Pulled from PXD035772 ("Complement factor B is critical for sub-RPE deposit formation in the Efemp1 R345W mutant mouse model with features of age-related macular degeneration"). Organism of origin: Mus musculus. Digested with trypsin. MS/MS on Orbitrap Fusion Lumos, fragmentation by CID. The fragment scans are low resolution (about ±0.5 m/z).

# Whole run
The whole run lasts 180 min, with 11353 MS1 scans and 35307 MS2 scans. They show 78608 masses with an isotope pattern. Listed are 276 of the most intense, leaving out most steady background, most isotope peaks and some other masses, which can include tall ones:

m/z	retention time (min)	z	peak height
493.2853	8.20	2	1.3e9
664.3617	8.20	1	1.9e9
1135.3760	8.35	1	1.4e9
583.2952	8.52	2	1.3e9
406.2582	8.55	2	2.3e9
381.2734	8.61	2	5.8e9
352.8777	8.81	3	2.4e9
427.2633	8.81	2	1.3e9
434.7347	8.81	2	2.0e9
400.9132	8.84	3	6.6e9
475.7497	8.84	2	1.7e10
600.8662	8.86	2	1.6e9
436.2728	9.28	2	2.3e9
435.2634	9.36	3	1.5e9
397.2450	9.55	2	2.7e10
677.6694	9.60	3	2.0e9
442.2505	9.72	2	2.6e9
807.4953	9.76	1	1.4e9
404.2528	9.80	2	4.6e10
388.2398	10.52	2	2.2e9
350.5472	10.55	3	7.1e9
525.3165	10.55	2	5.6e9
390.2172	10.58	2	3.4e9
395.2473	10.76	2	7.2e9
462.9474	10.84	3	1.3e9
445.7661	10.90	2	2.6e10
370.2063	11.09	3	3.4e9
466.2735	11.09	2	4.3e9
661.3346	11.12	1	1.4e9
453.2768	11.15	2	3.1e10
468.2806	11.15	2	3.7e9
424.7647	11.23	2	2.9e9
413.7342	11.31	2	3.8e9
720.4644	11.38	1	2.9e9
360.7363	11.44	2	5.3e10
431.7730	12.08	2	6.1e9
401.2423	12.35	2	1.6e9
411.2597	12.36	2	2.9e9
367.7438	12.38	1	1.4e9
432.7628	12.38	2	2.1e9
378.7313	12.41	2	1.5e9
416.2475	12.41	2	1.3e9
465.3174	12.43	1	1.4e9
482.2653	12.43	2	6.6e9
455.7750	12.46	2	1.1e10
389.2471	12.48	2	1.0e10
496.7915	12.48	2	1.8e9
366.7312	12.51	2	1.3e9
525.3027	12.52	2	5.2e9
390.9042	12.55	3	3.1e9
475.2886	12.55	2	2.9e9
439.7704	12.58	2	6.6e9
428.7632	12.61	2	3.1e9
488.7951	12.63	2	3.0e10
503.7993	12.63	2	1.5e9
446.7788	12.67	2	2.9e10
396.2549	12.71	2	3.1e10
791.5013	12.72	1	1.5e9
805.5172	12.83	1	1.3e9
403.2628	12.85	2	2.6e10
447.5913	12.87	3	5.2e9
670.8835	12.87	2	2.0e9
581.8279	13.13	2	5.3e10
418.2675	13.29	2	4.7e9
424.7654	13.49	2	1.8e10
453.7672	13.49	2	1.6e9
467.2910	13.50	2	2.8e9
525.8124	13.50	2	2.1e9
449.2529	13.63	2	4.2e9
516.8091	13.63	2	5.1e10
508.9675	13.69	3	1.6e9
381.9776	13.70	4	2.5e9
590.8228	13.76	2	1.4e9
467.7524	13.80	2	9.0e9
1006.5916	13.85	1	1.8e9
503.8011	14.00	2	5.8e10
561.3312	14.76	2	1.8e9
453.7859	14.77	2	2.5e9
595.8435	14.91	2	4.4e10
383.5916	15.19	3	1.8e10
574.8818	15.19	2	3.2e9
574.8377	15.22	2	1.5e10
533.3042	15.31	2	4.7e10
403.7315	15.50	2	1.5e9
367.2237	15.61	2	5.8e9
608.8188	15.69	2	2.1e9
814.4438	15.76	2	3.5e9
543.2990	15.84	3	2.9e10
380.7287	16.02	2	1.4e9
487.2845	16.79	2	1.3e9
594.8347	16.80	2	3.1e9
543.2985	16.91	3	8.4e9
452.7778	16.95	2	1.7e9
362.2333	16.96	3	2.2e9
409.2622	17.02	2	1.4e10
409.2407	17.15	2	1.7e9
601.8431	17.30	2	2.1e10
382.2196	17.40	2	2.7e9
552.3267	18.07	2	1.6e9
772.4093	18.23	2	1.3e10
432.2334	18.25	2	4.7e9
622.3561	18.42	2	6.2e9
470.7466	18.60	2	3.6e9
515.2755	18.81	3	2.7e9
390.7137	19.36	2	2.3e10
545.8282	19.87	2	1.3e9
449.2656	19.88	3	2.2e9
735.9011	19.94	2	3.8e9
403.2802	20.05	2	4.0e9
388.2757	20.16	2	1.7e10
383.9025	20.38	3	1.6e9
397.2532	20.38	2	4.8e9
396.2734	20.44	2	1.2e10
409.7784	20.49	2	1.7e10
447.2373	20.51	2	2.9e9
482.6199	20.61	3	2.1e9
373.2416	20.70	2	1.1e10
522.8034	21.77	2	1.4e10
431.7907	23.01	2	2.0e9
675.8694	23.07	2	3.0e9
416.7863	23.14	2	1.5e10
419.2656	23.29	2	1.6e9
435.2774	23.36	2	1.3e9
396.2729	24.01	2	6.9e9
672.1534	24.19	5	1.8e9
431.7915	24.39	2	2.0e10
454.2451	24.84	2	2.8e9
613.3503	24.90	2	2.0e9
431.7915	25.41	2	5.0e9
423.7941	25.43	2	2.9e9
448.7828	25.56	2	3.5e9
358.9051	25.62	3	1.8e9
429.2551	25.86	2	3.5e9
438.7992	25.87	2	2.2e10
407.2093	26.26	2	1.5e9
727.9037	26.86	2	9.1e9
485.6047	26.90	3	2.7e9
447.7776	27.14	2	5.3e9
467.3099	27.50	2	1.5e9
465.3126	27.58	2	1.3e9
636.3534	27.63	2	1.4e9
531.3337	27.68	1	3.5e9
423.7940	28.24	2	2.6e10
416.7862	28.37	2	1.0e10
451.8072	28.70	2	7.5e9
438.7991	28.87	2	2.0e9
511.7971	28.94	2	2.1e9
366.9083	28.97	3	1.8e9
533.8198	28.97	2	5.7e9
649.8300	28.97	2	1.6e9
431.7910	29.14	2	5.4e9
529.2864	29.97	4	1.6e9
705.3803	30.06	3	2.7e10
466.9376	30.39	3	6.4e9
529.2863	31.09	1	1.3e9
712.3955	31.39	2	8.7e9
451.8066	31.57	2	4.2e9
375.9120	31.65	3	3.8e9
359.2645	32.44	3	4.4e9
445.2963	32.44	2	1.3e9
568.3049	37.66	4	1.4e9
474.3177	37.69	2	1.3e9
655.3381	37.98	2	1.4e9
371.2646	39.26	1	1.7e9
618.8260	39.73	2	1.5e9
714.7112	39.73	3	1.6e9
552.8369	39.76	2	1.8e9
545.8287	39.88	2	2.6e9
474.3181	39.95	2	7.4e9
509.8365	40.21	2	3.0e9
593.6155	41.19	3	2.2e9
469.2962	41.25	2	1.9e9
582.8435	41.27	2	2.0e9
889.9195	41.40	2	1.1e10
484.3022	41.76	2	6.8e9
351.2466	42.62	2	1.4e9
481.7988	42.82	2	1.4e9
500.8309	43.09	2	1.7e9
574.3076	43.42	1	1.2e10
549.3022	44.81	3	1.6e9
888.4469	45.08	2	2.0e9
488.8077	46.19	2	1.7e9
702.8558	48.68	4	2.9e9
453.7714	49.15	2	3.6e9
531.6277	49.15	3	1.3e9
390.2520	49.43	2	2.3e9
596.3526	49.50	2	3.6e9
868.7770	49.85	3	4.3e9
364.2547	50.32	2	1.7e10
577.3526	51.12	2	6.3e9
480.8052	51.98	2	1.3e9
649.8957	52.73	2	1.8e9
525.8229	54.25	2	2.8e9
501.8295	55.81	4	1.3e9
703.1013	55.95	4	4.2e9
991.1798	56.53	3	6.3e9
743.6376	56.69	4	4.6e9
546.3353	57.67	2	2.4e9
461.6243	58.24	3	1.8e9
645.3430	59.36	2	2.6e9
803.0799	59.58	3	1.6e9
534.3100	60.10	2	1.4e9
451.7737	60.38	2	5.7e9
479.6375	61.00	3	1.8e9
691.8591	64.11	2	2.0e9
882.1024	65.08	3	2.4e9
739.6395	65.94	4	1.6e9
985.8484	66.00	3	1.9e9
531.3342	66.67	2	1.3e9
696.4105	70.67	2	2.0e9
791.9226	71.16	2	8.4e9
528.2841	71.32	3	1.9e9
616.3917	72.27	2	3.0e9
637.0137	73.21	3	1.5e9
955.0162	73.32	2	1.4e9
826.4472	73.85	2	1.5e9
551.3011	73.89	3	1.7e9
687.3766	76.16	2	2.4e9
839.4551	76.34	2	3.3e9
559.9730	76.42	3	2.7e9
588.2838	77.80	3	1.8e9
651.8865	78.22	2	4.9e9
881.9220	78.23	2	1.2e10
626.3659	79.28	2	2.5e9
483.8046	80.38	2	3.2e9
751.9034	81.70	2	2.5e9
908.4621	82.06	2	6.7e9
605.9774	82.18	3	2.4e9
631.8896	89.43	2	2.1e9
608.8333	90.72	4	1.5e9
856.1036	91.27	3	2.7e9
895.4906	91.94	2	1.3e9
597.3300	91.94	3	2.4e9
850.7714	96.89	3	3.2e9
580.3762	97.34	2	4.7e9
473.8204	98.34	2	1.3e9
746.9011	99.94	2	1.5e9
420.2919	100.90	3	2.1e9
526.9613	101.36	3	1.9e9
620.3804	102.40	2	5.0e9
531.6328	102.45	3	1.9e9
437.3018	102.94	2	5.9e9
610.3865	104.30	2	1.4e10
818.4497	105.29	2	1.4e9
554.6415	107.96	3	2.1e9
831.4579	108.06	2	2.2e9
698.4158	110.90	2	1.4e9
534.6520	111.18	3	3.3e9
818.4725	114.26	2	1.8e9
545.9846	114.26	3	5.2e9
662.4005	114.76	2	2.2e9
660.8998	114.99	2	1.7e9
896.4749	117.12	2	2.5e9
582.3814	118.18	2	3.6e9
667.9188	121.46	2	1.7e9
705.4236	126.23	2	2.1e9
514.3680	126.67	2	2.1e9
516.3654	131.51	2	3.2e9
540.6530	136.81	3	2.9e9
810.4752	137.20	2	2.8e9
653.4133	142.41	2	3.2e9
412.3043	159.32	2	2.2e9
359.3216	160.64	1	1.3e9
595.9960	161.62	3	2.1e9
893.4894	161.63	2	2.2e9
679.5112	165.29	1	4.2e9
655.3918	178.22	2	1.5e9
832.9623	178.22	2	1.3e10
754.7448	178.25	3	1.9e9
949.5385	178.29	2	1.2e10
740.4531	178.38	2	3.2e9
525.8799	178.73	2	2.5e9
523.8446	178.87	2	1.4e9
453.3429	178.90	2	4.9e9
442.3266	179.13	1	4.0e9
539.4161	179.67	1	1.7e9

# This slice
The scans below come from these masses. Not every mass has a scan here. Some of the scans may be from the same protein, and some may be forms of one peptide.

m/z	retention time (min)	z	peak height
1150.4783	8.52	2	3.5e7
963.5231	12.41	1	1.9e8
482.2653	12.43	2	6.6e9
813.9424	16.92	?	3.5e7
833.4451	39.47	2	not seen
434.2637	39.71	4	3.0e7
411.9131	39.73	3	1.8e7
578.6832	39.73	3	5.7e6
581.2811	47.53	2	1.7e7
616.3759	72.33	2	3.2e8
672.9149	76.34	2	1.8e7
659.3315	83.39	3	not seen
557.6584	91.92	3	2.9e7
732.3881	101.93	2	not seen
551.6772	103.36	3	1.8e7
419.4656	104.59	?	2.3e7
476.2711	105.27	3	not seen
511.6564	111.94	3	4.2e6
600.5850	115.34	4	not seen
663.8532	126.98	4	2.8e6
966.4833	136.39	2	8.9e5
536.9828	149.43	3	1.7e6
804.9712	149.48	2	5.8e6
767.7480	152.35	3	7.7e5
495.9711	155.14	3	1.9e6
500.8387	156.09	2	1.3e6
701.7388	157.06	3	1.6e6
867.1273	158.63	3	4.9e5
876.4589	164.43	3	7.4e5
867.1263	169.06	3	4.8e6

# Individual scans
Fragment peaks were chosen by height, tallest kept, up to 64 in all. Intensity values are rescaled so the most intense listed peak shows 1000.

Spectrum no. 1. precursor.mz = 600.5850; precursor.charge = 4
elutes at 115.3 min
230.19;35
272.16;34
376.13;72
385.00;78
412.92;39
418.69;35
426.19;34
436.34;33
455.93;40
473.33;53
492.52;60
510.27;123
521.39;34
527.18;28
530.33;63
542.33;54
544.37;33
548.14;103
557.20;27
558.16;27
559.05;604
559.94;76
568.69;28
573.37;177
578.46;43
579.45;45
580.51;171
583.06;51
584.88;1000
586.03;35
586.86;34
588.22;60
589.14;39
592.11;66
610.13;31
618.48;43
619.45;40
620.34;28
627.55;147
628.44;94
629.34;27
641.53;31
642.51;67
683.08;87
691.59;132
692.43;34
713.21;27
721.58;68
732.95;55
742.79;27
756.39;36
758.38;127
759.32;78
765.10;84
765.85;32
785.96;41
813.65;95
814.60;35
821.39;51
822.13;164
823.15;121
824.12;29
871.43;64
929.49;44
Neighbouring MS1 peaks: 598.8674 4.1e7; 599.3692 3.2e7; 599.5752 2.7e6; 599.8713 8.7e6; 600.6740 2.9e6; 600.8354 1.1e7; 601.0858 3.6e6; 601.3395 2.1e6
Peak annotations:
| m/z | ion |
|---|---|
| 272.16 | y2+ |
| 559.05 | y11++ |
| 627.55 | y12++ |
| 691.59 | y13++ |
| 765.10 | y14++ |
| 548.14 | y15+++ |
| 573.37 | b3+ |
| 758.38 | b5+ |
| 871.43 | b6+ |
| 510.27 | y10++ or y14+++ |
| 759.32 | b5+ iso1 |
Ranking:
* (+229.16)-TLEGQLM(+15.99)QHPGLGIPRPGPR [99%]
Protein: Unconventional myosin-XVIIIa (Myo18a, Q9JMH9)

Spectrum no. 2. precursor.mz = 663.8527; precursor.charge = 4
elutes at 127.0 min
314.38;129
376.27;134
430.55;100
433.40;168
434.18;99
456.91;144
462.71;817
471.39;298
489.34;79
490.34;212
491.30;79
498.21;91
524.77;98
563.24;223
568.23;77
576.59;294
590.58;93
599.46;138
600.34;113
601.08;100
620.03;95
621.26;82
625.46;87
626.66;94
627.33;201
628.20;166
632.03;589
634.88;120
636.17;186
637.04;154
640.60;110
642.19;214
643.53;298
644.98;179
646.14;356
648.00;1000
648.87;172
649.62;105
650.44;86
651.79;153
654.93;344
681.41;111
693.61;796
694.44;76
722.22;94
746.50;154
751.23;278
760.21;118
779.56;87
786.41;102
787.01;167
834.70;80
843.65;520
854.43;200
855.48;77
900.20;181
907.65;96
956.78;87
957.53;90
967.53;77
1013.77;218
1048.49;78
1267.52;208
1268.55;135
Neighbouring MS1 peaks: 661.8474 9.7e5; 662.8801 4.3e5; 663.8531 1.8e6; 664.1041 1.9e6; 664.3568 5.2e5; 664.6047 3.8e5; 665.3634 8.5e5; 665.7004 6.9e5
Peak annotations:
| m/z | ion |
|---|---|
| 376.27 | y1+ |
| 490.34 | y2+ |
| 627.33 | y3+ |
| 314.38 | y3++ |
| 644.98 | y9++ |
| 430.55 | y9+++ |
| 693.61 | y10++ |
| 462.71 | y10+++ |
| 786.41 | y12++ |
| 843.65 | y13++ |
| 900.20 | y14++ |
| 563.24 | b3+ |
| 854.43 | b5+ |
| 967.53 | b6+ |
| 1267.52 | b9+ |
| 907.65 | b14++ |
| 1013.77 | b16++ |
| 625.46 | b9-H2O++ |
| 751.23 | y11++ or b11++ |
| 491.30 | y2+ iso1 |
| 855.48 | b5+ iso1 |
| 1268.55 | b9+ iso1 |
Ranking:
* (+229.16)-AM(+15.99)DTW(+3.99)LNADPHNVVVLHNK(+229.16) [85%]
Protein: Tensin-1 (Tns1, E9Q0S6)

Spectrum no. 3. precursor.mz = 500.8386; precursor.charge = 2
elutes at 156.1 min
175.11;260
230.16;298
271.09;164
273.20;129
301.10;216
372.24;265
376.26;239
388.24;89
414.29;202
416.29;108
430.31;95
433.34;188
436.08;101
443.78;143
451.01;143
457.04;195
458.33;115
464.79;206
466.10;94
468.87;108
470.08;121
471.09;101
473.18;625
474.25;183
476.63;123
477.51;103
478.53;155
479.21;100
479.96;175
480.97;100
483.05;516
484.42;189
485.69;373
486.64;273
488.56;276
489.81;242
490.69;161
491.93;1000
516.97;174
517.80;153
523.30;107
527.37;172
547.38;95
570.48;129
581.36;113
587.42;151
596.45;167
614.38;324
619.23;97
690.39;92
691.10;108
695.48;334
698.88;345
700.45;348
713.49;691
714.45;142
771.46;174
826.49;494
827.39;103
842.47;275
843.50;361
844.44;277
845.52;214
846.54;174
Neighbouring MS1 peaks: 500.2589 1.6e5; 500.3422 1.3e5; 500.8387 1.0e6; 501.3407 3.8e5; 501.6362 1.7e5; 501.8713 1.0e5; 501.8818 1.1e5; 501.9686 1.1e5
Peak annotations:
| m/z | ion |
|---|---|
| 175.11 | y1+ |
| 474.25 | y4+ |
| 587.42 | y5+ |
| 700.45 | y6+ |
| 301.10 | b1+ |
| 414.29 | b2+ |
| 527.37 | b3+ |
| 614.38 | b4+ |
| 713.49 | b5+ |
| 826.49 | b6+ |
| 695.48 | b5-H2O+ |
| 273.20 | a1+ |
| 491.93 | precursor-H2O++ |
| 714.45 | b5+ iso1 |
| 827.39 | b6+ iso1 |
Ranking:
* (+229.16)-ALLSVLR [98%]
Protein: WD repeat and FYVE domain-containing protein 3 (Wdfy3, Q6VNB8)

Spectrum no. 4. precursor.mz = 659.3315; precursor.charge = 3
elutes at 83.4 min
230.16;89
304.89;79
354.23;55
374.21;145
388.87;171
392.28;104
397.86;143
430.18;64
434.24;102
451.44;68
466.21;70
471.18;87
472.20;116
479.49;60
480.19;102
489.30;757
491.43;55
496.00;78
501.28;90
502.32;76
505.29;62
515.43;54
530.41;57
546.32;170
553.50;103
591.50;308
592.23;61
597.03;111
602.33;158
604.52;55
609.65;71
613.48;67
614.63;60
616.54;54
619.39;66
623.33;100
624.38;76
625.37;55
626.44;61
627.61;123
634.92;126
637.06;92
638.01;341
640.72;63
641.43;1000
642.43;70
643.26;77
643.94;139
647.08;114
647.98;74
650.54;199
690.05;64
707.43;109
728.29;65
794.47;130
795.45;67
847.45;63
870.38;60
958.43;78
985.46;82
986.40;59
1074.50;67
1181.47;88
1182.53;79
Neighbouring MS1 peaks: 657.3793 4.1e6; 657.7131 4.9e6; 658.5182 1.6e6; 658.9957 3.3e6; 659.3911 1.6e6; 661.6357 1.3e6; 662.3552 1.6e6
Peak annotations:
| m/z | ion |
|---|---|
| 434.24 | y3+ |
| 392.28 | y6++ |
| 870.38 | y7+ |
| 985.46 | y8+ |
| 1181.47 | y10+ |
| 591.50 | y10++ |
| 634.92 | y11++ |
| 480.19 | b2+ |
| 707.43 | b4+ |
| 354.23 | b4++ |
| 794.47 | b5+ |
| 397.86 | b5++ |
| 496.00 | b7++ |
| 553.50 | b8++ |
| 597.03 | b9++ |
| 690.05 | b11++ |
| 795.45 | b5+ iso1 |
| 986.40 | y8+ iso1 |
| 1182.53 | y10+ iso1 |
Ranking:
* (+229.16)-LHQVSPVDSGEYVC(+57.02)R via the M+1 peak [90%]
Protein: Basement membrane-specific heparan sulfate proteoglycan core protein (Hspg2, E9PZ16)

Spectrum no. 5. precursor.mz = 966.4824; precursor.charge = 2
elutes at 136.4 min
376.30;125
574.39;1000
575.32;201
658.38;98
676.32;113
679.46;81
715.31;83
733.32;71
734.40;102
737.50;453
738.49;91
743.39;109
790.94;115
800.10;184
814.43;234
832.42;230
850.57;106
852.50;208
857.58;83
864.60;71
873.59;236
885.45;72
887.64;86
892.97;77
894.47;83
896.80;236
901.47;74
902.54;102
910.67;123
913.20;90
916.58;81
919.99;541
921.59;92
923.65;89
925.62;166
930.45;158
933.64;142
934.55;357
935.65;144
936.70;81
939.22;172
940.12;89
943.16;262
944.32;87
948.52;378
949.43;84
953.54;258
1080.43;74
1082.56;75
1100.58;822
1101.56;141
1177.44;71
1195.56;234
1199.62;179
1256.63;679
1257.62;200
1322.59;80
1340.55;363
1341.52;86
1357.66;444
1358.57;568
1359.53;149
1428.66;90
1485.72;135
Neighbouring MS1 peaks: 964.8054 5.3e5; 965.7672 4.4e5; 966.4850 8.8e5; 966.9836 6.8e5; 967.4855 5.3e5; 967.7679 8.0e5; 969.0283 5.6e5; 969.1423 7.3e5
Peak annotations:
| m/z | ion |
|---|---|
| 376.30 | y1+ |
| 574.39 | y3+ |
| 737.50 | y4+ |
| 852.50 | y5+ |
| 953.54 | y6+ |
| 1100.58 | y7+ |
| 1199.62 | y8+ |
| 1256.63 | y9+ |
| 1357.66 | y10+ |
| 679.46 | y10++ |
| 1428.66 | y11+ |
| 1485.72 | y12+ |
| 743.39 | y12++ |
| 800.10 | y13++ |
| 857.58 | y14++ |
| 575.32 | b6+ |
| 676.32 | b7+ |
| 733.32 | b8+ |
| 832.42 | b9+ |
| 1080.43 | b11+ |
| 1195.56 | b12+ |
| 1358.57 | b13+ |
| 1082.56 | y7-H2O+ |
| 658.38 | b7-H2O+ |
| 814.43 | b9-H2O+ |
| 1177.44 | b12-H2O+ |
| 1340.55 | b13-H2O+ |
| 715.31 | b8-H2O+ or y11++ |
| 738.49 | y4+ iso1 |
| 1101.56 | y7+ iso1 |
| 1257.62 | y9+ iso1 |
| 1341.52 | b13-H2O+ iso1 |
| 1359.53 | b13+ iso1 |
Ranking:
* AFDLGATGVM(+15.99)TDYPTK(+229.16) [99%]
Protein: Lysophospholipase D GDPD1 (Gdpd1, Q9CRY7)

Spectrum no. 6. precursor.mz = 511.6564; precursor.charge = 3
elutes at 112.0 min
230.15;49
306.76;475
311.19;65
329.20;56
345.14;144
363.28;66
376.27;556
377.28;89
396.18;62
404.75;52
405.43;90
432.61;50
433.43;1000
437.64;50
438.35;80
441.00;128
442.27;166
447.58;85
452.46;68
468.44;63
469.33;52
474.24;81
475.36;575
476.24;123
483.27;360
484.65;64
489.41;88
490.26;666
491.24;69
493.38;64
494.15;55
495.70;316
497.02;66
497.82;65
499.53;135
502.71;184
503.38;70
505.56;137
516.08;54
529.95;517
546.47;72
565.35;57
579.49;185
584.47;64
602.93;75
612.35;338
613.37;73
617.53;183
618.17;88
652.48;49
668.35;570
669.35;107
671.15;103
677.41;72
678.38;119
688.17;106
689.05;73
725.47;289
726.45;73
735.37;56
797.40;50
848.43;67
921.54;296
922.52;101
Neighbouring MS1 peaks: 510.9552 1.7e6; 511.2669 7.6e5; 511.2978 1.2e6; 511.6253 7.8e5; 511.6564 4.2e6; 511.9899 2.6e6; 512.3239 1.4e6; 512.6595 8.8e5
Peak annotations:
| m/z | ion |
|---|---|
| 376.27 | y1+ |
| 475.36 | y2+ |
| 612.35 | y3+ |
| 306.76 | y3++ |
| 404.75 | y5++ |
| 433.43 | y6++ |
| 546.47 | y8++ |
| 602.93 | y9++ |
| 329.20 | b1+ |
| 442.27 | b2+ |
| 668.35 | b4+ |
| 725.47 | b5+ |
| 363.28 | b5++ |
| 921.54 | b7+ |
| 529.95 | b8++ |
| 579.49 | b9++ |
| 377.28 | y1+ iso1 |
| 476.24 | y2+ iso1 |
| 613.37 | y3+ iso1 |
| 669.35 | b4+ iso1 |
| 726.45 | b5+ iso1 |
| 922.52 | b7+ iso1 |
Ranking:
* (+229.16)-VLPEGPVHVK(+229.16) [99%]
Protein: Basement membrane-specific heparan sulfate proteoglycan core protein (Hspg2, E9PZ16)

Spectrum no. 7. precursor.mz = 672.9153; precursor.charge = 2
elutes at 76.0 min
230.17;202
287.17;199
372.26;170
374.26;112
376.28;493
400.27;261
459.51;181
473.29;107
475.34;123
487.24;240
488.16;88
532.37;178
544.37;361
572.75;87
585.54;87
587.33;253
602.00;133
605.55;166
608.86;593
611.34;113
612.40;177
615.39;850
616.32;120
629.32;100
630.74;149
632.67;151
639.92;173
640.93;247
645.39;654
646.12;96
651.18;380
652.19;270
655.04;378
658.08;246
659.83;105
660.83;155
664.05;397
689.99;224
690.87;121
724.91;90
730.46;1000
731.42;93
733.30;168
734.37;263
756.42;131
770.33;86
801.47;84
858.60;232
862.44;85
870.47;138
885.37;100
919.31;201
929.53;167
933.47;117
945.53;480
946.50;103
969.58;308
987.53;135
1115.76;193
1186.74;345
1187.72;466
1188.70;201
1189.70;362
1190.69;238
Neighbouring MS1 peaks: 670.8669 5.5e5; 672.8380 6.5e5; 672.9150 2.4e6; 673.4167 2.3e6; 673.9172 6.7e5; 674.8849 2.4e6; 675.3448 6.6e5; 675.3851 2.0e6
Peak annotations:
| m/z | ion |
|---|---|
| 376.28 | y1+ |
| 475.34 | y2+ |
| 532.37 | y3+ |
| 730.46 | y5+ |
| 801.47 | y6+ |
| 858.60 | y7+ |
| 945.53 | y8+ |
| 473.29 | y8++ |
| 287.17 | b1+ |
| 400.27 | b2+ |
| 487.24 | b3+ |
| 544.37 | b4+ |
| 615.39 | b5+ |
| 870.47 | b8+ |
| 969.58 | b9+ |
| 372.26 | a2+ |
| 587.33 | a5+ |
| 664.05 | precursor-H2O++ |
| 488.16 | b3+ iso1 |
| 616.32 | b5+ iso1 |
| 731.42 | y5+ iso1 |
| 946.50 | y8+ iso1 |
Ranking:
* (+229.16)-GISGAPTGVK(+229.16) [99%]
Protein: DNA excision repair protein ERCC-6 (Ercc6, F8VPZ5)

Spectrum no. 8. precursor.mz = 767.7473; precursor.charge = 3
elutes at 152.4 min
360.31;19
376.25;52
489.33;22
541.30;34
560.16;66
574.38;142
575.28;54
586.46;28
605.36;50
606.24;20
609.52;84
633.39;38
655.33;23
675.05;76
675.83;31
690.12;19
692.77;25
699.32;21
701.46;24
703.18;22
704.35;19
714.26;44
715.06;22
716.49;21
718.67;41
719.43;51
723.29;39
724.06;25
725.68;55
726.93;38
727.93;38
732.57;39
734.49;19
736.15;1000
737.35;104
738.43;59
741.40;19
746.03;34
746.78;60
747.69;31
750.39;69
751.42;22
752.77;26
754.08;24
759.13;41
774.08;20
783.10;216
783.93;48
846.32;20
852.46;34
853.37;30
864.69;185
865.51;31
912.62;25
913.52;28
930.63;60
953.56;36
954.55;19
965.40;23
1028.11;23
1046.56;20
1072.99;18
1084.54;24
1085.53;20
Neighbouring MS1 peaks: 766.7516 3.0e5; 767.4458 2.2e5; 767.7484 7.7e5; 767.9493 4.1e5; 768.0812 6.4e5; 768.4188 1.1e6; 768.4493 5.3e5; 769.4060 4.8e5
Compared with scan 5, the neutral mass is about 369.27 Da heavier. Shared peaks include scan 5's y1+, y3+, y5+ and y6+.
Peak annotations:
| m/z | ion |
|---|---|
| 376.25 | y1+ |
| 574.38 | y3+ |
| 852.46 | y5+ |
| 953.56 | y6+ |
| 1084.54 | y7+ |
| 609.52 | b10++ |
| 864.69 | b14++ |
| 783.10 | b13++ or y13-H2O++ |
| 575.28 | y3+ iso1 |
| 954.55 | y6+ iso1 |
| 1085.53 | y7+ iso1 |
Ranking:
* (+229.16)-RAFDLGATGVMTDYPTK(+229.16) [99%]
Protein: Lysophospholipase D GDPD1 (Gdpd1, Q9CRY7)

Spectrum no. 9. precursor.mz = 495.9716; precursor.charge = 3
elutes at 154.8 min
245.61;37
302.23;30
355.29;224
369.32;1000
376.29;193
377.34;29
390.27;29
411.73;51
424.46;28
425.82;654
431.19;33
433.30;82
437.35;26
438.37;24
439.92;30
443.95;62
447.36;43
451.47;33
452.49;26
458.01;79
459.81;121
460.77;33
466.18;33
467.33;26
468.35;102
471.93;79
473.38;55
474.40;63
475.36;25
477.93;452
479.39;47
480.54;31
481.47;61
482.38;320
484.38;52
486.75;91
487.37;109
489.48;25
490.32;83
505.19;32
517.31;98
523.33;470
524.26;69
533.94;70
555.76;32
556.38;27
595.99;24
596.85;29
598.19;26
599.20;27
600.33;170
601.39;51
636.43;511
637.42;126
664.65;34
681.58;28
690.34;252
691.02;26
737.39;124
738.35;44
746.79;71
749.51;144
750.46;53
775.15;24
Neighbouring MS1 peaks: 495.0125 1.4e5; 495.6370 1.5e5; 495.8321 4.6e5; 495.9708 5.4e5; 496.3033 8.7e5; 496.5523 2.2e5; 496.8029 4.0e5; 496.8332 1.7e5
Peak annotations:
| m/z | ion |
|---|---|
| 376.29 | y1+ |
| 523.33 | y2+ |
| 636.43 | y3+ |
| 749.51 | y4+ |
| 390.27 | b1+ |
| 487.37 | b2+ |
| 600.33 | b3+ |
| 737.39 | b4+ |
| 369.32 | b4++ |
| 425.82 | b5++ |
| 482.38 | b6++ |
| 490.32 | precursor-H2O+++ |
| 377.34 | y1+ iso1 |
| 524.26 | y2+ iso1 |
| 601.39 | b3+ iso1 |
| 637.42 | y3+ iso1 |
| 738.35 | b4+ iso1 |
| 750.46 | y4+ iso1 |
Ranking:
* (+229.16)-C(+57.02)PLHIIFK(+229.16) [99%]
Protein: 6-phosphofructo-2-kinase/fructose-2,6-bisphosphatase 2 (Pfkfb2, P70265)

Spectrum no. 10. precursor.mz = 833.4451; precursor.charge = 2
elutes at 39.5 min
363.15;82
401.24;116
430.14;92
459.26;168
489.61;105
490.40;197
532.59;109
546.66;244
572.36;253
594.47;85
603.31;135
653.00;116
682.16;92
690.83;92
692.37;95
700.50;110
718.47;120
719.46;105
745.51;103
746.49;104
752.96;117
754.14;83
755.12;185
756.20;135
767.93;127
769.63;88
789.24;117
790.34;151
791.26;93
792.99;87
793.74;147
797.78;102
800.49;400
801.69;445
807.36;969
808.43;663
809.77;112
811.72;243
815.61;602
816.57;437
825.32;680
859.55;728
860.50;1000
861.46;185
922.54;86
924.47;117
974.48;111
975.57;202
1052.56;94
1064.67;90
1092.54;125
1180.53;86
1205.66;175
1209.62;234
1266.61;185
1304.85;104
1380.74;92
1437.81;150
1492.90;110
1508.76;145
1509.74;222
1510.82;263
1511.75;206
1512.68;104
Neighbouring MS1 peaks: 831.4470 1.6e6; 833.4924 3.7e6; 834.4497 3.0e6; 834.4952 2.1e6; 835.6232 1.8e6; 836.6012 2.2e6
Peak annotations:
| m/z | ion |
|---|---|
| 363.15 | y3+ |
| 745.51 | y7+ |
| 859.55 | y8+ |
| 974.48 | y9+ |
| 401.24 | b2+ |
| 692.37 | b5+ |
| 807.36 | b6+ |
| 789.24 | b6-H2O+ |
| 790.34 | b6-NH3+ |
| 430.14 | a3+ or y8++ |
| 825.32 | precursor-NH3++ |
| 791.26 | b6-NH3+ iso1 |
Ranking:
* (+229.16)-GNGPHDNGIIVSTR [99%]
Protein: Plexin-B2 (Plxnb2, B2RXS4)

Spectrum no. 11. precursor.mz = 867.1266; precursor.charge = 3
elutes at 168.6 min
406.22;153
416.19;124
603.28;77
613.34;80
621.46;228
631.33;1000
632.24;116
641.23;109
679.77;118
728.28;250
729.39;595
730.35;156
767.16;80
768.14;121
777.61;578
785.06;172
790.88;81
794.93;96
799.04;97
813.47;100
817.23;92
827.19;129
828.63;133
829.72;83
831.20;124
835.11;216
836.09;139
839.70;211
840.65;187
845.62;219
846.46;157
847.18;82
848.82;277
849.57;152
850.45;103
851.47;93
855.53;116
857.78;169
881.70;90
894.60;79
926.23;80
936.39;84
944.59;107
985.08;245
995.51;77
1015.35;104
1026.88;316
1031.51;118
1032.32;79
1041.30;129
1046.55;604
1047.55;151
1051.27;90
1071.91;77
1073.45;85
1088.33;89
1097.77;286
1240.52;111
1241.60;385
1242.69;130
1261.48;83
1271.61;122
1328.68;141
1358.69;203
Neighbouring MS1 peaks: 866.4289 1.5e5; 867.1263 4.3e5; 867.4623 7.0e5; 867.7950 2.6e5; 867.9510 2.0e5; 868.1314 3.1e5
Peak annotations:
| m/z | ion |
|---|---|
| 406.22 | y4+ |
| 729.39 | y7+ |
| 944.59 | y9+ |
| 1031.51 | y10+ |
| 1241.60 | y12+ |
| 621.46 | y12++ |
| 1328.68 | y13+ |
| 777.61 | y16++ |
| 985.08 | y20++ |
| 631.33 | b4+ |
| 1046.55 | b8+ |
| 1271.61 | b11+ |
| 1358.69 | b12+ |
| 679.77 | b12++ |
| 785.06 | b14++ |
| 828.63 | b15++ |
| 1041.30 | b19++ |
| 1097.77 | b20++ |
| 613.34 | b4-H2O+ |
| 603.28 | a4+ |
| 728.28 | b13++ or b5+ |
| 936.39 | y19++ or b17++ |
| 632.24 | b4+ iso1 |
| 730.35 | y7+ iso1 |
| 1032.32 | y10+ iso1 |
| 1047.55 | b8+ iso1 |
| 1242.69 | y12+ iso1 |
Ranking:
* (+229.16)-SQSVPGAW(+3.99)PGASPLSSQPLLGSSR [75%]
Protein: Tensin-1 (Tns1, E9Q0S6), if the peptide is right

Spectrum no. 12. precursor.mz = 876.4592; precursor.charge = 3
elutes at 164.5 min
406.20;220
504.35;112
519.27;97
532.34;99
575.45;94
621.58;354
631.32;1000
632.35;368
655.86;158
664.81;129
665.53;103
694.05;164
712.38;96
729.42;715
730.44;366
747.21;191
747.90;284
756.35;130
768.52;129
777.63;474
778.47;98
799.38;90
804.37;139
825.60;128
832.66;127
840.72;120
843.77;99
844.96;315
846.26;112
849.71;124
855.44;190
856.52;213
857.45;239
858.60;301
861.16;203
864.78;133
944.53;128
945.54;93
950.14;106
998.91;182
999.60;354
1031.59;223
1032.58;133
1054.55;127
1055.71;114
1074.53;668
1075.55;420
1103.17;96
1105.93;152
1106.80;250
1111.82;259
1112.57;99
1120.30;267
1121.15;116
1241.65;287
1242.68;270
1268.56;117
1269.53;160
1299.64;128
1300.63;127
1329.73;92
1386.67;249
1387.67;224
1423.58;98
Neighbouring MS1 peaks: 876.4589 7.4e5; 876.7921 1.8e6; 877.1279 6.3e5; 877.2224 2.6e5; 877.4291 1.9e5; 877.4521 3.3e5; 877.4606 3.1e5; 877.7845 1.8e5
Peak annotations:
| m/z | ion |
|---|---|
| 406.20 | y4+ |
| 519.27 | y5+ |
| 632.35 | y6+ |
| 729.42 | y7+ |
| 857.45 | y8+ |
| 944.53 | y9+ |
| 1031.59 | y10+ |
| 1241.65 | y12+ |
| 621.58 | y12++ |
| 664.81 | y13++ |
| 777.63 | y16++ |
| 532.34 | b3+ |
| 631.32 | b4+ |
| 856.52 | b7+ |
| 1074.53 | b8+ |
| 1299.64 | b11+ |
| 1386.67 | b12+ |
| 694.05 | b12++ |
| 799.38 | b14++ |
| 950.14 | b17++ |
| 1111.82 | b20++ |
| 712.38 | y7-NH3+ |
| 504.35 | a3+ |
| 998.91 | y20++ or b18++ |
| 730.44 | y7+ iso1 |
| 945.54 | y9+ iso1 |
| 1032.58 | y10+ iso1 |
| 1075.55 | b8+ iso1 |
| 1242.68 | y12+ iso1 |
| 1300.63 | b11+ iso1 |
| 1387.67 | b12+ iso1 |
Ranking:
* (+229.16)-SQSVPGAW(+31.99)PGASPLSSQPLLGSSR [90%]
Protein: Tensin-1 (Tns1, E9Q0S6)

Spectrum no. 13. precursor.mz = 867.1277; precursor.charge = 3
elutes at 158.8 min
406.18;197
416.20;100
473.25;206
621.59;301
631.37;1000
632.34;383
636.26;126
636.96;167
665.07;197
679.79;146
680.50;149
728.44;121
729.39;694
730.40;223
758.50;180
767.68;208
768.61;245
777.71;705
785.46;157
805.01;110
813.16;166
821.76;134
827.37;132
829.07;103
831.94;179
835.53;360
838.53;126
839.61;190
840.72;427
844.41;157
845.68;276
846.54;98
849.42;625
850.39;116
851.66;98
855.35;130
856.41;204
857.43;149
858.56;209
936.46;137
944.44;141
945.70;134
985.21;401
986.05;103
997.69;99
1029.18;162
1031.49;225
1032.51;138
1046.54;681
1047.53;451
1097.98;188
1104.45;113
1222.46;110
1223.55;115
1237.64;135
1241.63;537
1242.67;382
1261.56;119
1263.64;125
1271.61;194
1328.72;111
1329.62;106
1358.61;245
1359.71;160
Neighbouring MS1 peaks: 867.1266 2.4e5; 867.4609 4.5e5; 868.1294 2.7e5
Compared with scan 12, the neutral mass is about 27.99 Da lighter. Recurring here: scan 12's y7+, y8+, y9+, y10+, y12+, y12++, y13++ and y16++. Moved by the same mass, divided by the ion's charge: scan 12's b8+ to 1046.54, b11+ to 1271.61, b12+ to 1358.61, b12++ to 679.79.
Peak annotations:
| m/z | ion |
|---|---|
| 406.18 | y4+ |
| 632.34 | y6+ |
| 729.39 | y7+ |
| 857.43 | y8+ |
| 944.44 | y9+ |
| 1031.49 | y10+ |
| 1241.63 | y12+ |
| 621.59 | y12++ |
| 1328.72 | y13+ |
| 665.07 | y13++ |
| 777.71 | y16++ |
| 985.21 | y20++ |
| 631.37 | b4+ |
| 856.41 | b7+ |
| 1046.54 | b8+ |
| 1271.61 | b11+ |
| 1358.61 | b12+ |
| 679.79 | b12++ |
| 728.44 | b5+ or b13++ |
| 936.46 | y19++ or b17++ |
| 730.40 | y7+ iso1 |
| 1032.51 | y10+ iso1 |
| 1047.53 | b8+ iso1 |
| 1242.67 | y12+ iso1 |
| 1329.62 | y13+ iso1 |
| 1359.71 | b12+ iso1 |
Ranking:
* (+229.16)-SQSVPGAW(+3.99)PGASPLSSQPLLGSSR [90%]
Protein: Tensin-1 (Tns1, E9Q0S6)

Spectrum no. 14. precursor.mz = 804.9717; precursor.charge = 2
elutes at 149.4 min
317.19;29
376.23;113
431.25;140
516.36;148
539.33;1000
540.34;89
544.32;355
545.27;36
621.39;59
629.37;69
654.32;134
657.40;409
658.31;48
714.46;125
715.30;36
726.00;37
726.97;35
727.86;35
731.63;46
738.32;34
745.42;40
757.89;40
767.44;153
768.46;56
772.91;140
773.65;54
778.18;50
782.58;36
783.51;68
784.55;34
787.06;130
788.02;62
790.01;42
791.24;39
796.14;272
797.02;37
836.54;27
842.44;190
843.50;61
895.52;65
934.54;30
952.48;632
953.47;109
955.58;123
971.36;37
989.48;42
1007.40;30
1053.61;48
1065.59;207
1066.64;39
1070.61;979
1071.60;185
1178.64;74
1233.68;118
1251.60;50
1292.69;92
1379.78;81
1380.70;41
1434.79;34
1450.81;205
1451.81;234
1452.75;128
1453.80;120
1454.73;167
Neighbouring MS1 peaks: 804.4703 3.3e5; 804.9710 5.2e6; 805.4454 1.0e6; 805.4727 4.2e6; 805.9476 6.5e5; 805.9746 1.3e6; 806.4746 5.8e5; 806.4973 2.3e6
Peak annotations:
| m/z | ion |
|---|---|
| 376.23 | y1+ |
| 539.33 | y2+ |
| 654.32 | y3+ |
| 767.44 | y4+ |
| 895.52 | y5+ |
| 952.48 | y6+ |
| 1065.59 | y7+ |
| 1178.64 | y8+ |
| 1292.69 | y9+ |
| 317.19 | b1+ |
| 431.25 | b2+ |
| 544.32 | b3+ |
| 657.40 | b4+ |
| 714.46 | b5+ |
| 842.44 | b6+ |
| 955.58 | b7+ |
| 1070.61 | b8+ |
| 1233.68 | b9+ |
| 934.54 | y6-H2O+ |
| 1053.61 | b8-NH3+ |
| 516.36 | a3+ |
| 629.37 | a4+ |
| 796.14 | precursor-H2O++ |
| 540.34 | y2+ iso1 |
| 545.27 | b3+ iso1 |
| 658.31 | b4+ iso1 |
| 715.30 | b5+ iso1 |
| 768.46 | y4+ iso1 |
| 843.50 | b6+ iso1 |
| 953.47 | y6+ iso1 |
| 1066.64 | y7+ iso1 |
| 1071.60 | b8+ iso1 |
Ranking:
* (+229.16)-SNLIGQLDYK(+229.16) [99%]
Protein: Trifunctional enzyme subunit alpha, mitochondrial (Hadha, Q8BMS1)

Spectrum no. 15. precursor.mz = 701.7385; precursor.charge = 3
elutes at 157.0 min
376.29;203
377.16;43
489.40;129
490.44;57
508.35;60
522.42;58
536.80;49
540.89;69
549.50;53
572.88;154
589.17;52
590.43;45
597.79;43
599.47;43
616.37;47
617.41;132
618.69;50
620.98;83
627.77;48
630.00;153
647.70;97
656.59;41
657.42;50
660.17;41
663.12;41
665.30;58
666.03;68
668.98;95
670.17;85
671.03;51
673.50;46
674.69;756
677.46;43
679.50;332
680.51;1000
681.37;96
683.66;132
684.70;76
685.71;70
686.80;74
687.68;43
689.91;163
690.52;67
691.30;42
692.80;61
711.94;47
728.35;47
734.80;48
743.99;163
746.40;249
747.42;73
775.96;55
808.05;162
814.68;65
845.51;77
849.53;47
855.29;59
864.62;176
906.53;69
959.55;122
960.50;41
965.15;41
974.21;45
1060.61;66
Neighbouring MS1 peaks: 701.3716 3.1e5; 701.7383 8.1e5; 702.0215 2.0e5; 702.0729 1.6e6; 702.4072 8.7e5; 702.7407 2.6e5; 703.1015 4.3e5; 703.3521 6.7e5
Peak annotations:
| m/z | ion |
|---|---|
| 376.29 | y1+ |
| 489.40 | y2+ |
| 617.41 | y3+ |
| 746.40 | y4+ |
| 845.51 | y5+ |
| 959.55 | y6+ |
| 1060.61 | y7+ |
| 849.53 | b5+ |
| 906.53 | b6+ |
| 572.88 | b8++ |
| 630.00 | b9++ |
| 679.50 | b10++ |
| 743.99 | b11++ |
| 808.05 | b12++ |
| 864.62 | b13++ |
| 620.98 | b9-H2O++ |
| 490.44 | y2+ iso1 |
| 747.42 | y4+ iso1 |
| 960.50 | y6+ iso1 |
Ranking:
* (+229.16)-M(+15.99)LVFLGHTNVEQIK(+229.16) [99%]
Protein: Complement C1r-A subcomponent (C1ra, Q8CG16)

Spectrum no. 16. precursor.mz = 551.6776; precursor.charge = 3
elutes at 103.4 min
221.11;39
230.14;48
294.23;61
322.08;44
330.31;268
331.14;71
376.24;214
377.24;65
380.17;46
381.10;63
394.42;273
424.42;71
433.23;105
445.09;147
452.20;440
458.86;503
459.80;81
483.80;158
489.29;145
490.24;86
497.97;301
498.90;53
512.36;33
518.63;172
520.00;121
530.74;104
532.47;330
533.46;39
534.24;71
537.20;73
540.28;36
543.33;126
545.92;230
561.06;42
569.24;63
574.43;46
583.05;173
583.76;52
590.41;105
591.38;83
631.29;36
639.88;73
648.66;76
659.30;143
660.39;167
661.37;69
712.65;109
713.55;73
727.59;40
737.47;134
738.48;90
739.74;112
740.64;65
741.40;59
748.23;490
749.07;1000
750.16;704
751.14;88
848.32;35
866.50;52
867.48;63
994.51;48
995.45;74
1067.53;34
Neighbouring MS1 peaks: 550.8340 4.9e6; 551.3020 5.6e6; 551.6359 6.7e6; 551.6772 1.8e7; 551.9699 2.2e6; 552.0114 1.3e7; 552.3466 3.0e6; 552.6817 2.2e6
Peak annotations:
| m/z | ion |
|---|---|
| 376.24 | y1+ |
| 489.29 | y2+ |
| 590.41 | y3+ |
| 737.47 | y4+ |
| 866.50 | y5+ |
| 995.45 | y6+ |
| 497.97 | y6++ |
| 294.23 | b1++ |
| 394.42 | b3++ |
| 458.86 | b4++ |
| 532.47 | b5++ |
| 583.05 | b6++ |
| 545.92 | precursor-H2O+++ |
| 377.24 | y1+ iso1 |
Ranking:
* (+229.16)-K(+229.16)AEEFTLK(+229.16) [99%]
Protein: Ubiquitin/ISG15-conjugating enzyme E2 L6 (Ube2l6, Q9QZU9)

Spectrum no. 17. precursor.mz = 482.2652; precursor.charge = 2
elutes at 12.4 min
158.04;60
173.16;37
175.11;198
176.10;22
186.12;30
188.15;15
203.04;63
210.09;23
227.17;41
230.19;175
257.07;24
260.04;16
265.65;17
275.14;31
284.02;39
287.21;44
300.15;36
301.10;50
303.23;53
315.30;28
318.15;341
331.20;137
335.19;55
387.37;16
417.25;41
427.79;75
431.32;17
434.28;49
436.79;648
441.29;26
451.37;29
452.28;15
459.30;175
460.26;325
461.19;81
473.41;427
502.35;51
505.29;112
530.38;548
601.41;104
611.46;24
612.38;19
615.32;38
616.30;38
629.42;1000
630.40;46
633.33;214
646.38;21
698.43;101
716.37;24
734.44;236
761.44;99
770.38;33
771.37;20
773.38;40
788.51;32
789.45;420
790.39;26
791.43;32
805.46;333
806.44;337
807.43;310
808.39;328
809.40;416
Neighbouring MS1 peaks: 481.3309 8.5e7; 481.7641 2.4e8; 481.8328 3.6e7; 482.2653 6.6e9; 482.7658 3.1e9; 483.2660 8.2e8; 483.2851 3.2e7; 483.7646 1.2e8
Peak annotations:
| m/z | ion |
|---|---|
| 175.11 | y1+ |
| 335.19 | y2+ |
| 434.28 | y3+ |
| 505.29 | y4+ |
| 459.30 | b3+ |
| 530.38 | b4+ |
| 629.42 | b5+ |
| 789.45 | b6+ |
| 158.04 | y1-NH3+ |
| 318.15 | y2-NH3+ |
| 417.25 | y3-NH3+ |
| 646.38 | y6-NH3+ |
| 441.29 | b3-H2O+ |
| 611.46 | b5-H2O+ |
| 431.32 | a3+ |
| 502.35 | a4+ |
| 601.41 | a5+ |
| 761.44 | a6+ |
| 473.41 | precursor-H2O++ |
| 630.40 | b5+ iso1 |
| 790.39 | b6+ iso1 |
Ranking:
* (+229.16)-AASAVC(+57.02)R [95%]
Protein: Cytochrome b-c1 complex subunit 1, mitochondrial (Uqcrc1, Q9CZ13)

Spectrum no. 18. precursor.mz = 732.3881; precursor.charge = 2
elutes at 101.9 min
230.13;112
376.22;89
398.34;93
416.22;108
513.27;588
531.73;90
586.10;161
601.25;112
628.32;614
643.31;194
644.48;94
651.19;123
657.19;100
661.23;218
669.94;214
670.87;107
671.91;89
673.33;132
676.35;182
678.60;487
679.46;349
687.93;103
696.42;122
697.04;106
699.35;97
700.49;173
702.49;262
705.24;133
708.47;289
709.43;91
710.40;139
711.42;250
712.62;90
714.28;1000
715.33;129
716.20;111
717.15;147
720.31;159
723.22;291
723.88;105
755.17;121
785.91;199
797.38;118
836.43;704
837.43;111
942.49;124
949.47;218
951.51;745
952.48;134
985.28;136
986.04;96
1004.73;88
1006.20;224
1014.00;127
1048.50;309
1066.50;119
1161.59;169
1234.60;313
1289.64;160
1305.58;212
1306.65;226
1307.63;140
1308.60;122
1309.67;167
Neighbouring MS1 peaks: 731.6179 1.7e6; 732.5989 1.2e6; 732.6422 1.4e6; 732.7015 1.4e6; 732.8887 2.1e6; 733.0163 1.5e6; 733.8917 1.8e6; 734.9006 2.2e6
Peak annotations:
| m/z | ion |
|---|---|
| 416.22 | y3+ |
| 673.33 | y6+ |
| 836.43 | y7+ |
| 951.51 | y8+ |
| 1066.50 | y9+ |
| 398.34 | b2+ |
| 513.27 | b3+ |
| 628.32 | b4+ |
| 949.47 | b7+ |
| 1048.50 | b8+ |
| 1161.59 | b9+ |
| 1289.64 | b10+ |
| 837.43 | y7+ iso1 |
| 952.48 | y8+ iso1 |
Ranking:
* (+229.16)-PADDYSAVLQR [99%]
Protein: Isoform 2 of Sarcalumenin (Srl, Q7TQ48-1) (or a close relative)

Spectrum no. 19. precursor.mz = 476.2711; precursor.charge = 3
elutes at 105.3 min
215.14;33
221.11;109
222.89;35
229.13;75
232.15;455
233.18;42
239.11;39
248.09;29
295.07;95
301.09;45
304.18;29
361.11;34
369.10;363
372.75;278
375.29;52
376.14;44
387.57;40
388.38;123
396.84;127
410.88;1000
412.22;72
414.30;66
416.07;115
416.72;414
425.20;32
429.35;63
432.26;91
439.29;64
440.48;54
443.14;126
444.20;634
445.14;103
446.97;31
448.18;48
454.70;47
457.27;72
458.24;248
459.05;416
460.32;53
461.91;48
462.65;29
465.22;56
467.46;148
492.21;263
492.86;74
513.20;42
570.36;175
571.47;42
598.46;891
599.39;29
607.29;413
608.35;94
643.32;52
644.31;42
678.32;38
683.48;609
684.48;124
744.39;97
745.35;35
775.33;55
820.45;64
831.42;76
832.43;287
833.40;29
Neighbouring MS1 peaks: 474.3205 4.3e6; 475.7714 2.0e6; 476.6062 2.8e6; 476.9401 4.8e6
Peak annotations:
| m/z | ion |
|---|---|
| 232.15 | y2+ |
| 444.20 | y4+ |
| 607.29 | y5+ |
| 304.18 | y5++ |
| 744.39 | y6+ |
| 372.75 | y6++ |
| 457.27 | b2+ |
| 570.36 | b3+ |
| 683.48 | b4+ |
| 820.45 | b5+ |
| 410.88 | b5++ |
| 492.21 | b6++ |
| 598.46 | b8++ |
| 215.14 | y2-NH3+ |
| 439.29 | b2-H2O+ |
| 445.14 | y4+ iso1 |
| 571.47 | b3+ iso1 |
| 608.35 | y5+ iso1 |
| 684.48 | b4+ iso1 |
| 745.35 | y6+ iso1 |
Ranking:
* (+229.16)-NLLLHYPDGR [99%]
Protein: Isoform 2 of Sarcalumenin (Srl, Q7TQ48-1)

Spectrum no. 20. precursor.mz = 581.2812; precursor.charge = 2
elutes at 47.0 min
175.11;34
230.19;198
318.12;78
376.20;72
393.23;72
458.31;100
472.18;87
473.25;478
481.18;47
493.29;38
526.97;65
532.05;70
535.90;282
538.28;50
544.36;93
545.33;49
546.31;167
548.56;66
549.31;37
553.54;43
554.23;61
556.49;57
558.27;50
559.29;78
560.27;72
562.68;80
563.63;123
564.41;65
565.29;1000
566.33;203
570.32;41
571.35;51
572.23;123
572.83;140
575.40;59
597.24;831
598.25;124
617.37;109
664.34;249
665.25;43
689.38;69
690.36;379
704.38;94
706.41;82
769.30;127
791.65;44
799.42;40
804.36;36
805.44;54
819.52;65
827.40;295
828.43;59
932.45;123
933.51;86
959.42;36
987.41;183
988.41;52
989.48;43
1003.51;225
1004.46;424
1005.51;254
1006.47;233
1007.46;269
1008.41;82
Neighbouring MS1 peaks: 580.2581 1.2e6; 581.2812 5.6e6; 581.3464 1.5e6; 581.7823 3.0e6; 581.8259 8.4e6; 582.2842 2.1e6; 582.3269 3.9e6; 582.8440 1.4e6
Peak annotations:
| m/z | ion |
|---|---|
| 175.11 | y1+ |
| 597.24 | y4+ |
| 769.30 | y6+ |
| 393.23 | b1+ |
| 565.29 | b3+ |
| 664.34 | b4+ |
| 827.40 | b5+ |
| 987.41 | b6+ |
| 318.12 | y2-NH3+ |
| 481.18 | y3-NH3+ |
| 799.42 | a5+ |
| 959.42 | a6+ |
| 572.23 | precursor-H2O++ |
| 566.33 | b3+ iso1 |
| 598.25 | y4+ iso1 |
| 665.25 | b4+ iso1 |
| 828.43 | b5+ iso1 |
| 988.41 | b6+ iso1 |
Ranking:
* (+229.16)-YGDVYC(+57.02)R [95%]
Protein: Sushi-repeat-containing protein SRPX (Srpx, Q9R0M3)

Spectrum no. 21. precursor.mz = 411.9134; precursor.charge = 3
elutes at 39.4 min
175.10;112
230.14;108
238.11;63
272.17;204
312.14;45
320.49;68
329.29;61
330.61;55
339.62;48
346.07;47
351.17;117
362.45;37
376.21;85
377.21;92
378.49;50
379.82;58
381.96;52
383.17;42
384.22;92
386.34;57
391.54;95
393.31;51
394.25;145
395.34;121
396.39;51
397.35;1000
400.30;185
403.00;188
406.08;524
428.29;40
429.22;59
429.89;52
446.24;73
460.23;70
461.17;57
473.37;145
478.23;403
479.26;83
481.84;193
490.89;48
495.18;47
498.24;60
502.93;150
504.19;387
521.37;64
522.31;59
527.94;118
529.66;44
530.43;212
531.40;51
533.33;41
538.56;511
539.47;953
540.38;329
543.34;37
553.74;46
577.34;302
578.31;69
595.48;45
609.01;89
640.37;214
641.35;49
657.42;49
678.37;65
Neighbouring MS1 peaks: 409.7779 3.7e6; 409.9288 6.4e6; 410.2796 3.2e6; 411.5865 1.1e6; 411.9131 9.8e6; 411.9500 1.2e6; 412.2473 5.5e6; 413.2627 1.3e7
Peak annotations:
| m/z | ion |
|---|---|
| 175.10 | y1+ |
| 272.17 | y2+ |
| 428.29 | y3+ |
| 657.42 | y5+ |
| 329.29 | y5++ |
| 429.22 | y7++ |
| 377.21 | b1+ |
| 478.23 | b2+ |
| 577.34 | b3+ |
| 678.37 | b4+ |
| 481.84 | b6++ |
| 530.43 | b7++ |
| 640.37 | y5-NH3+ |
| 460.23 | b2-H2O+ |
| 406.08 | precursor-H2O+++ |
| 479.26 | b2+ iso1 |
| 578.31 | b3+ iso1 |
| 641.35 | y5-NH3+ iso1 |
Ranking:
* (+229.16)-FTVTQRPR [99%]
Protein: Basement membrane-specific heparan sulfate proteoglycan core protein (Hspg2, E9PZ16)

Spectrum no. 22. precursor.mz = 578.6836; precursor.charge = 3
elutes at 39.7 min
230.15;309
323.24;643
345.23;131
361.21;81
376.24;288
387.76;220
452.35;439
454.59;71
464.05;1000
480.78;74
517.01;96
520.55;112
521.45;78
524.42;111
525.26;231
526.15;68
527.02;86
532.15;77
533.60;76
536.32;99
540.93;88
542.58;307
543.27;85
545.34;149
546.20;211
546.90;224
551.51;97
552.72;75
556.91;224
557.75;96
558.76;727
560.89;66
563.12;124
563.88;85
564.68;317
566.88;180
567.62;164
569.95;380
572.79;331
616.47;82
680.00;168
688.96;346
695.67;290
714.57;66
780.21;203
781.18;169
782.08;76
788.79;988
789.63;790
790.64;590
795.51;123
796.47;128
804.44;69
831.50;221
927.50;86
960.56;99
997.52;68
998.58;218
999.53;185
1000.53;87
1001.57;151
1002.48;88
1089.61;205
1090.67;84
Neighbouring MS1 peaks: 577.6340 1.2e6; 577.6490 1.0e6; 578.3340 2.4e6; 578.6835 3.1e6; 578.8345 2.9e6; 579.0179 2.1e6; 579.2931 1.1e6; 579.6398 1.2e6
Peak annotations:
| m/z | ion |
|---|---|
| 376.24 | y1+ |
| 532.15 | y2+ |
| 323.24 | y3++ |
| 387.76 | y4++ |
| 452.35 | y5++ |
| 517.01 | y6++ |
| 695.67 | y7++ |
| 464.05 | y7+++ |
| 345.23 | b1+ |
| 831.50 | b3+ |
| 960.56 | b4+ |
| 480.78 | b4++ |
| 1089.61 | b5+ |
| 545.34 | b5++ |
| 680.00 | b7++ |
| 536.32 | b5-H2O++ |
| 572.79 | precursor-H2O+++ |
| 1090.67 | b5+ iso1 |
Ranking:
* (+229.16)-DK(+229.16)EEEIRK(+229.16) [99%]
Protein: Sodium/hydrogen exchanger 1 (Slc9a1, Q61165)

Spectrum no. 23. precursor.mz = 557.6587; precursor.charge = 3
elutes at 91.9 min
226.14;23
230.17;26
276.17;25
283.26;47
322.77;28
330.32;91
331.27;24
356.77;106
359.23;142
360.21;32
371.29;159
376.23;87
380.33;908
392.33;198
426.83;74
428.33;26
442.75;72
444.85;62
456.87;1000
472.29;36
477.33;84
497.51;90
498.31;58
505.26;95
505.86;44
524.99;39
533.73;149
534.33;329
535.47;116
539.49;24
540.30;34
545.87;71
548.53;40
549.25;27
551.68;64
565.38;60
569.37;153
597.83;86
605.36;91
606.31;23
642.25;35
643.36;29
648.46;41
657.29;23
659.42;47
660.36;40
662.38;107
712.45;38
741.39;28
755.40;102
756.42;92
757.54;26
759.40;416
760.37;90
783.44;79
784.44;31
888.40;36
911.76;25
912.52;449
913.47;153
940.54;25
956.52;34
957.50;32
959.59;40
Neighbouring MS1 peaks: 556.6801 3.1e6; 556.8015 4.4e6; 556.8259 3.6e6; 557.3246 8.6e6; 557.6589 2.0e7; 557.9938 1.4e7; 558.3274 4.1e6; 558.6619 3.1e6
Peak annotations:
| m/z | ion |
|---|---|
| 376.23 | y1+ |
| 477.33 | y2+ |
| 534.33 | y3+ |
| 605.36 | y4+ |
| 662.38 | y5+ |
| 759.40 | y6+ |
| 380.33 | y6++ |
| 888.40 | y7+ |
| 444.85 | y7++ |
| 959.59 | y8+ |
| 428.33 | b2+ |
| 565.38 | b3+ |
| 712.45 | b4+ |
| 356.77 | b4++ |
| 783.44 | b5+ |
| 392.33 | b5++ |
| 912.52 | b6+ |
| 456.87 | b6++ |
| 505.26 | b7++ |
| 533.73 | b8++ |
| 569.37 | b9++ |
| 597.83 | b10++ |
| 648.46 | b11++ |
| 359.23 | y1-NH3+ |
| 741.39 | y6-H2O+ |
| 371.29 | y6-H2O++ |
| 755.40 | a5+ |
| 360.21 | y1-NH3+ iso1 |
| 535.47 | y3+ iso1 |
| 606.31 | y4+ iso1 |
| 760.37 | y6+ iso1 |
| 784.44 | b5+ iso1 |
| 913.47 | b6+ iso1 |
Ranking:
* (+229.16)-VVHFAEPGAGTK(+229.16) [99%]
Protein: Unconventional myosin-XVIIIa (Myo18a, Q9JMH9)

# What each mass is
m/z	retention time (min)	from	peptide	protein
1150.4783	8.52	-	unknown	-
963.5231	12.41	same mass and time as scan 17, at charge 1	(+229.16)-AASAVC(+57.02)R	Uqcrc1
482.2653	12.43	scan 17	(+229.16)-AASAVC(+57.02)R	Uqcrc1
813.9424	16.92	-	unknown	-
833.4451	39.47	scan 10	(+229.16)-GNGPHDNGIIVSTR	Plxnb2
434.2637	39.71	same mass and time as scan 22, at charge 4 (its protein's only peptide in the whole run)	(+229.16)-DK(+229.16)EEEIRK(+229.16)	Slc9a1 (rests on one peptide)
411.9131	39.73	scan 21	(+229.16)-FTVTQRPR	Hspg2
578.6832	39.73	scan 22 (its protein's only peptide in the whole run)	(+229.16)-DK(+229.16)EEEIRK(+229.16)	Slc9a1 (rests on one peptide)
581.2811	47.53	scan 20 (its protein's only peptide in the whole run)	(+229.16)-YGDVYC(+57.02)R	Srpx (rests on one peptide)
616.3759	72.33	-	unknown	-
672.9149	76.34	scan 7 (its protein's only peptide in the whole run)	(+229.16)-GISGAPTGVK(+229.16)	Ercc6 (rests on one peptide)
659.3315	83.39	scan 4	(+229.16)-LHQVSPVDSGEYVC(+57.02)R via the M+1 peak	Hspg2
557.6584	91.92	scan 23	(+229.16)-VVHFAEPGAGTK(+229.16)	Myo18a
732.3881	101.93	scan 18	(+229.16)-PADDYSAVLQR	Srl (or a close relative)
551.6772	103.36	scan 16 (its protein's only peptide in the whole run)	(+229.16)-K(+229.16)AEEFTLK(+229.16)	Ube2l6 (rests on one peptide)
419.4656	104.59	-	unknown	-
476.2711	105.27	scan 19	(+229.16)-NLLLHYPDGR	Srl
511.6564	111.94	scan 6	(+229.16)-VLPEGPVHVK(+229.16)	Hspg2
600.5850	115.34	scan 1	(+229.16)-TLEGQLM(+15.99)QHPGLGIPRPGPR	Myo18a
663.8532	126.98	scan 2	(+229.16)-AM(+15.99)DTW(+3.99)LNADPHNVVVLHNK(+229.16)	Tns1
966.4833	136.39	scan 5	AFDLGATGVM(+15.99)TDYPTK(+229.16)	Gdpd1
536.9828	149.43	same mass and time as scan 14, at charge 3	(+229.16)-SNLIGQLDYK(+229.16)	Hadha
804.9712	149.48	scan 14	(+229.16)-SNLIGQLDYK(+229.16)	Hadha
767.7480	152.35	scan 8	(+229.16)-RAFDLGATGVMTDYPTK(+229.16)	Gdpd1
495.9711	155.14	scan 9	(+229.16)-C(+57.02)PLHIIFK(+229.16)	Pfkfb2
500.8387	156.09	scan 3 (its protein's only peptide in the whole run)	(+229.16)-ALLSVLR	Wdfy3 (rests on one peptide)
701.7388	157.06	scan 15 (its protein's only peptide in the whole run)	(+229.16)-M(+15.99)LVFLGHTNVEQIK(+229.16)	C1ra (rests on one peptide)
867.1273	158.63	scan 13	(+229.16)-SQSVPGAW(+3.99)PGASPLSSQPLLGSSR	Tns1
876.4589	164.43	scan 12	(+229.16)-SQSVPGAW(+31.99)PGASPLSSQPLLGSSR	Tns1
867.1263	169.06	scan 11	(+229.16)-SQSVPGAW(+3.99)PGASPLSSQPLLGSSR (uncertain)	Tns1, if the peptide is right

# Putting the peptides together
- Scans 1 and 23: 2 peptides of Unconventional myosin-XVIIIa (Myo18a, Q9JMH9). These scans cover residues 171-190 and 253-264 of its 2050 residues.
- Scans 2, 12 and 13: 2 peptides of Tensin-1 (Tns1, E9Q0S6). These scans cover residues 267-285 and 897-920 of its 1888 residues. Scan 11 may belong here too.
- Scans 4, 6 and 21: 3 peptides of Basement membrane-specific heparan sulfate proteoglycan core protein (Hspg2, E9PZ16). These scans cover residues 1011-1018, 2394-2408 and 3113-3122 of its 4383 residues.
- Scans 5 and 8: 2 peptides of Lysophospholipase D GDPD1 (Gdpd1, Q9CRY7). These scans cover residues 288-304 of its 314 residues.
- Scans 18 and 19: 2 peptides of Isoform 2 of Sarcalumenin (Srl, Q7TQ48-1). These scans cover residues 65-74 and 486-496 of its 910 residues. 1 of the peptides could also come from a close relative.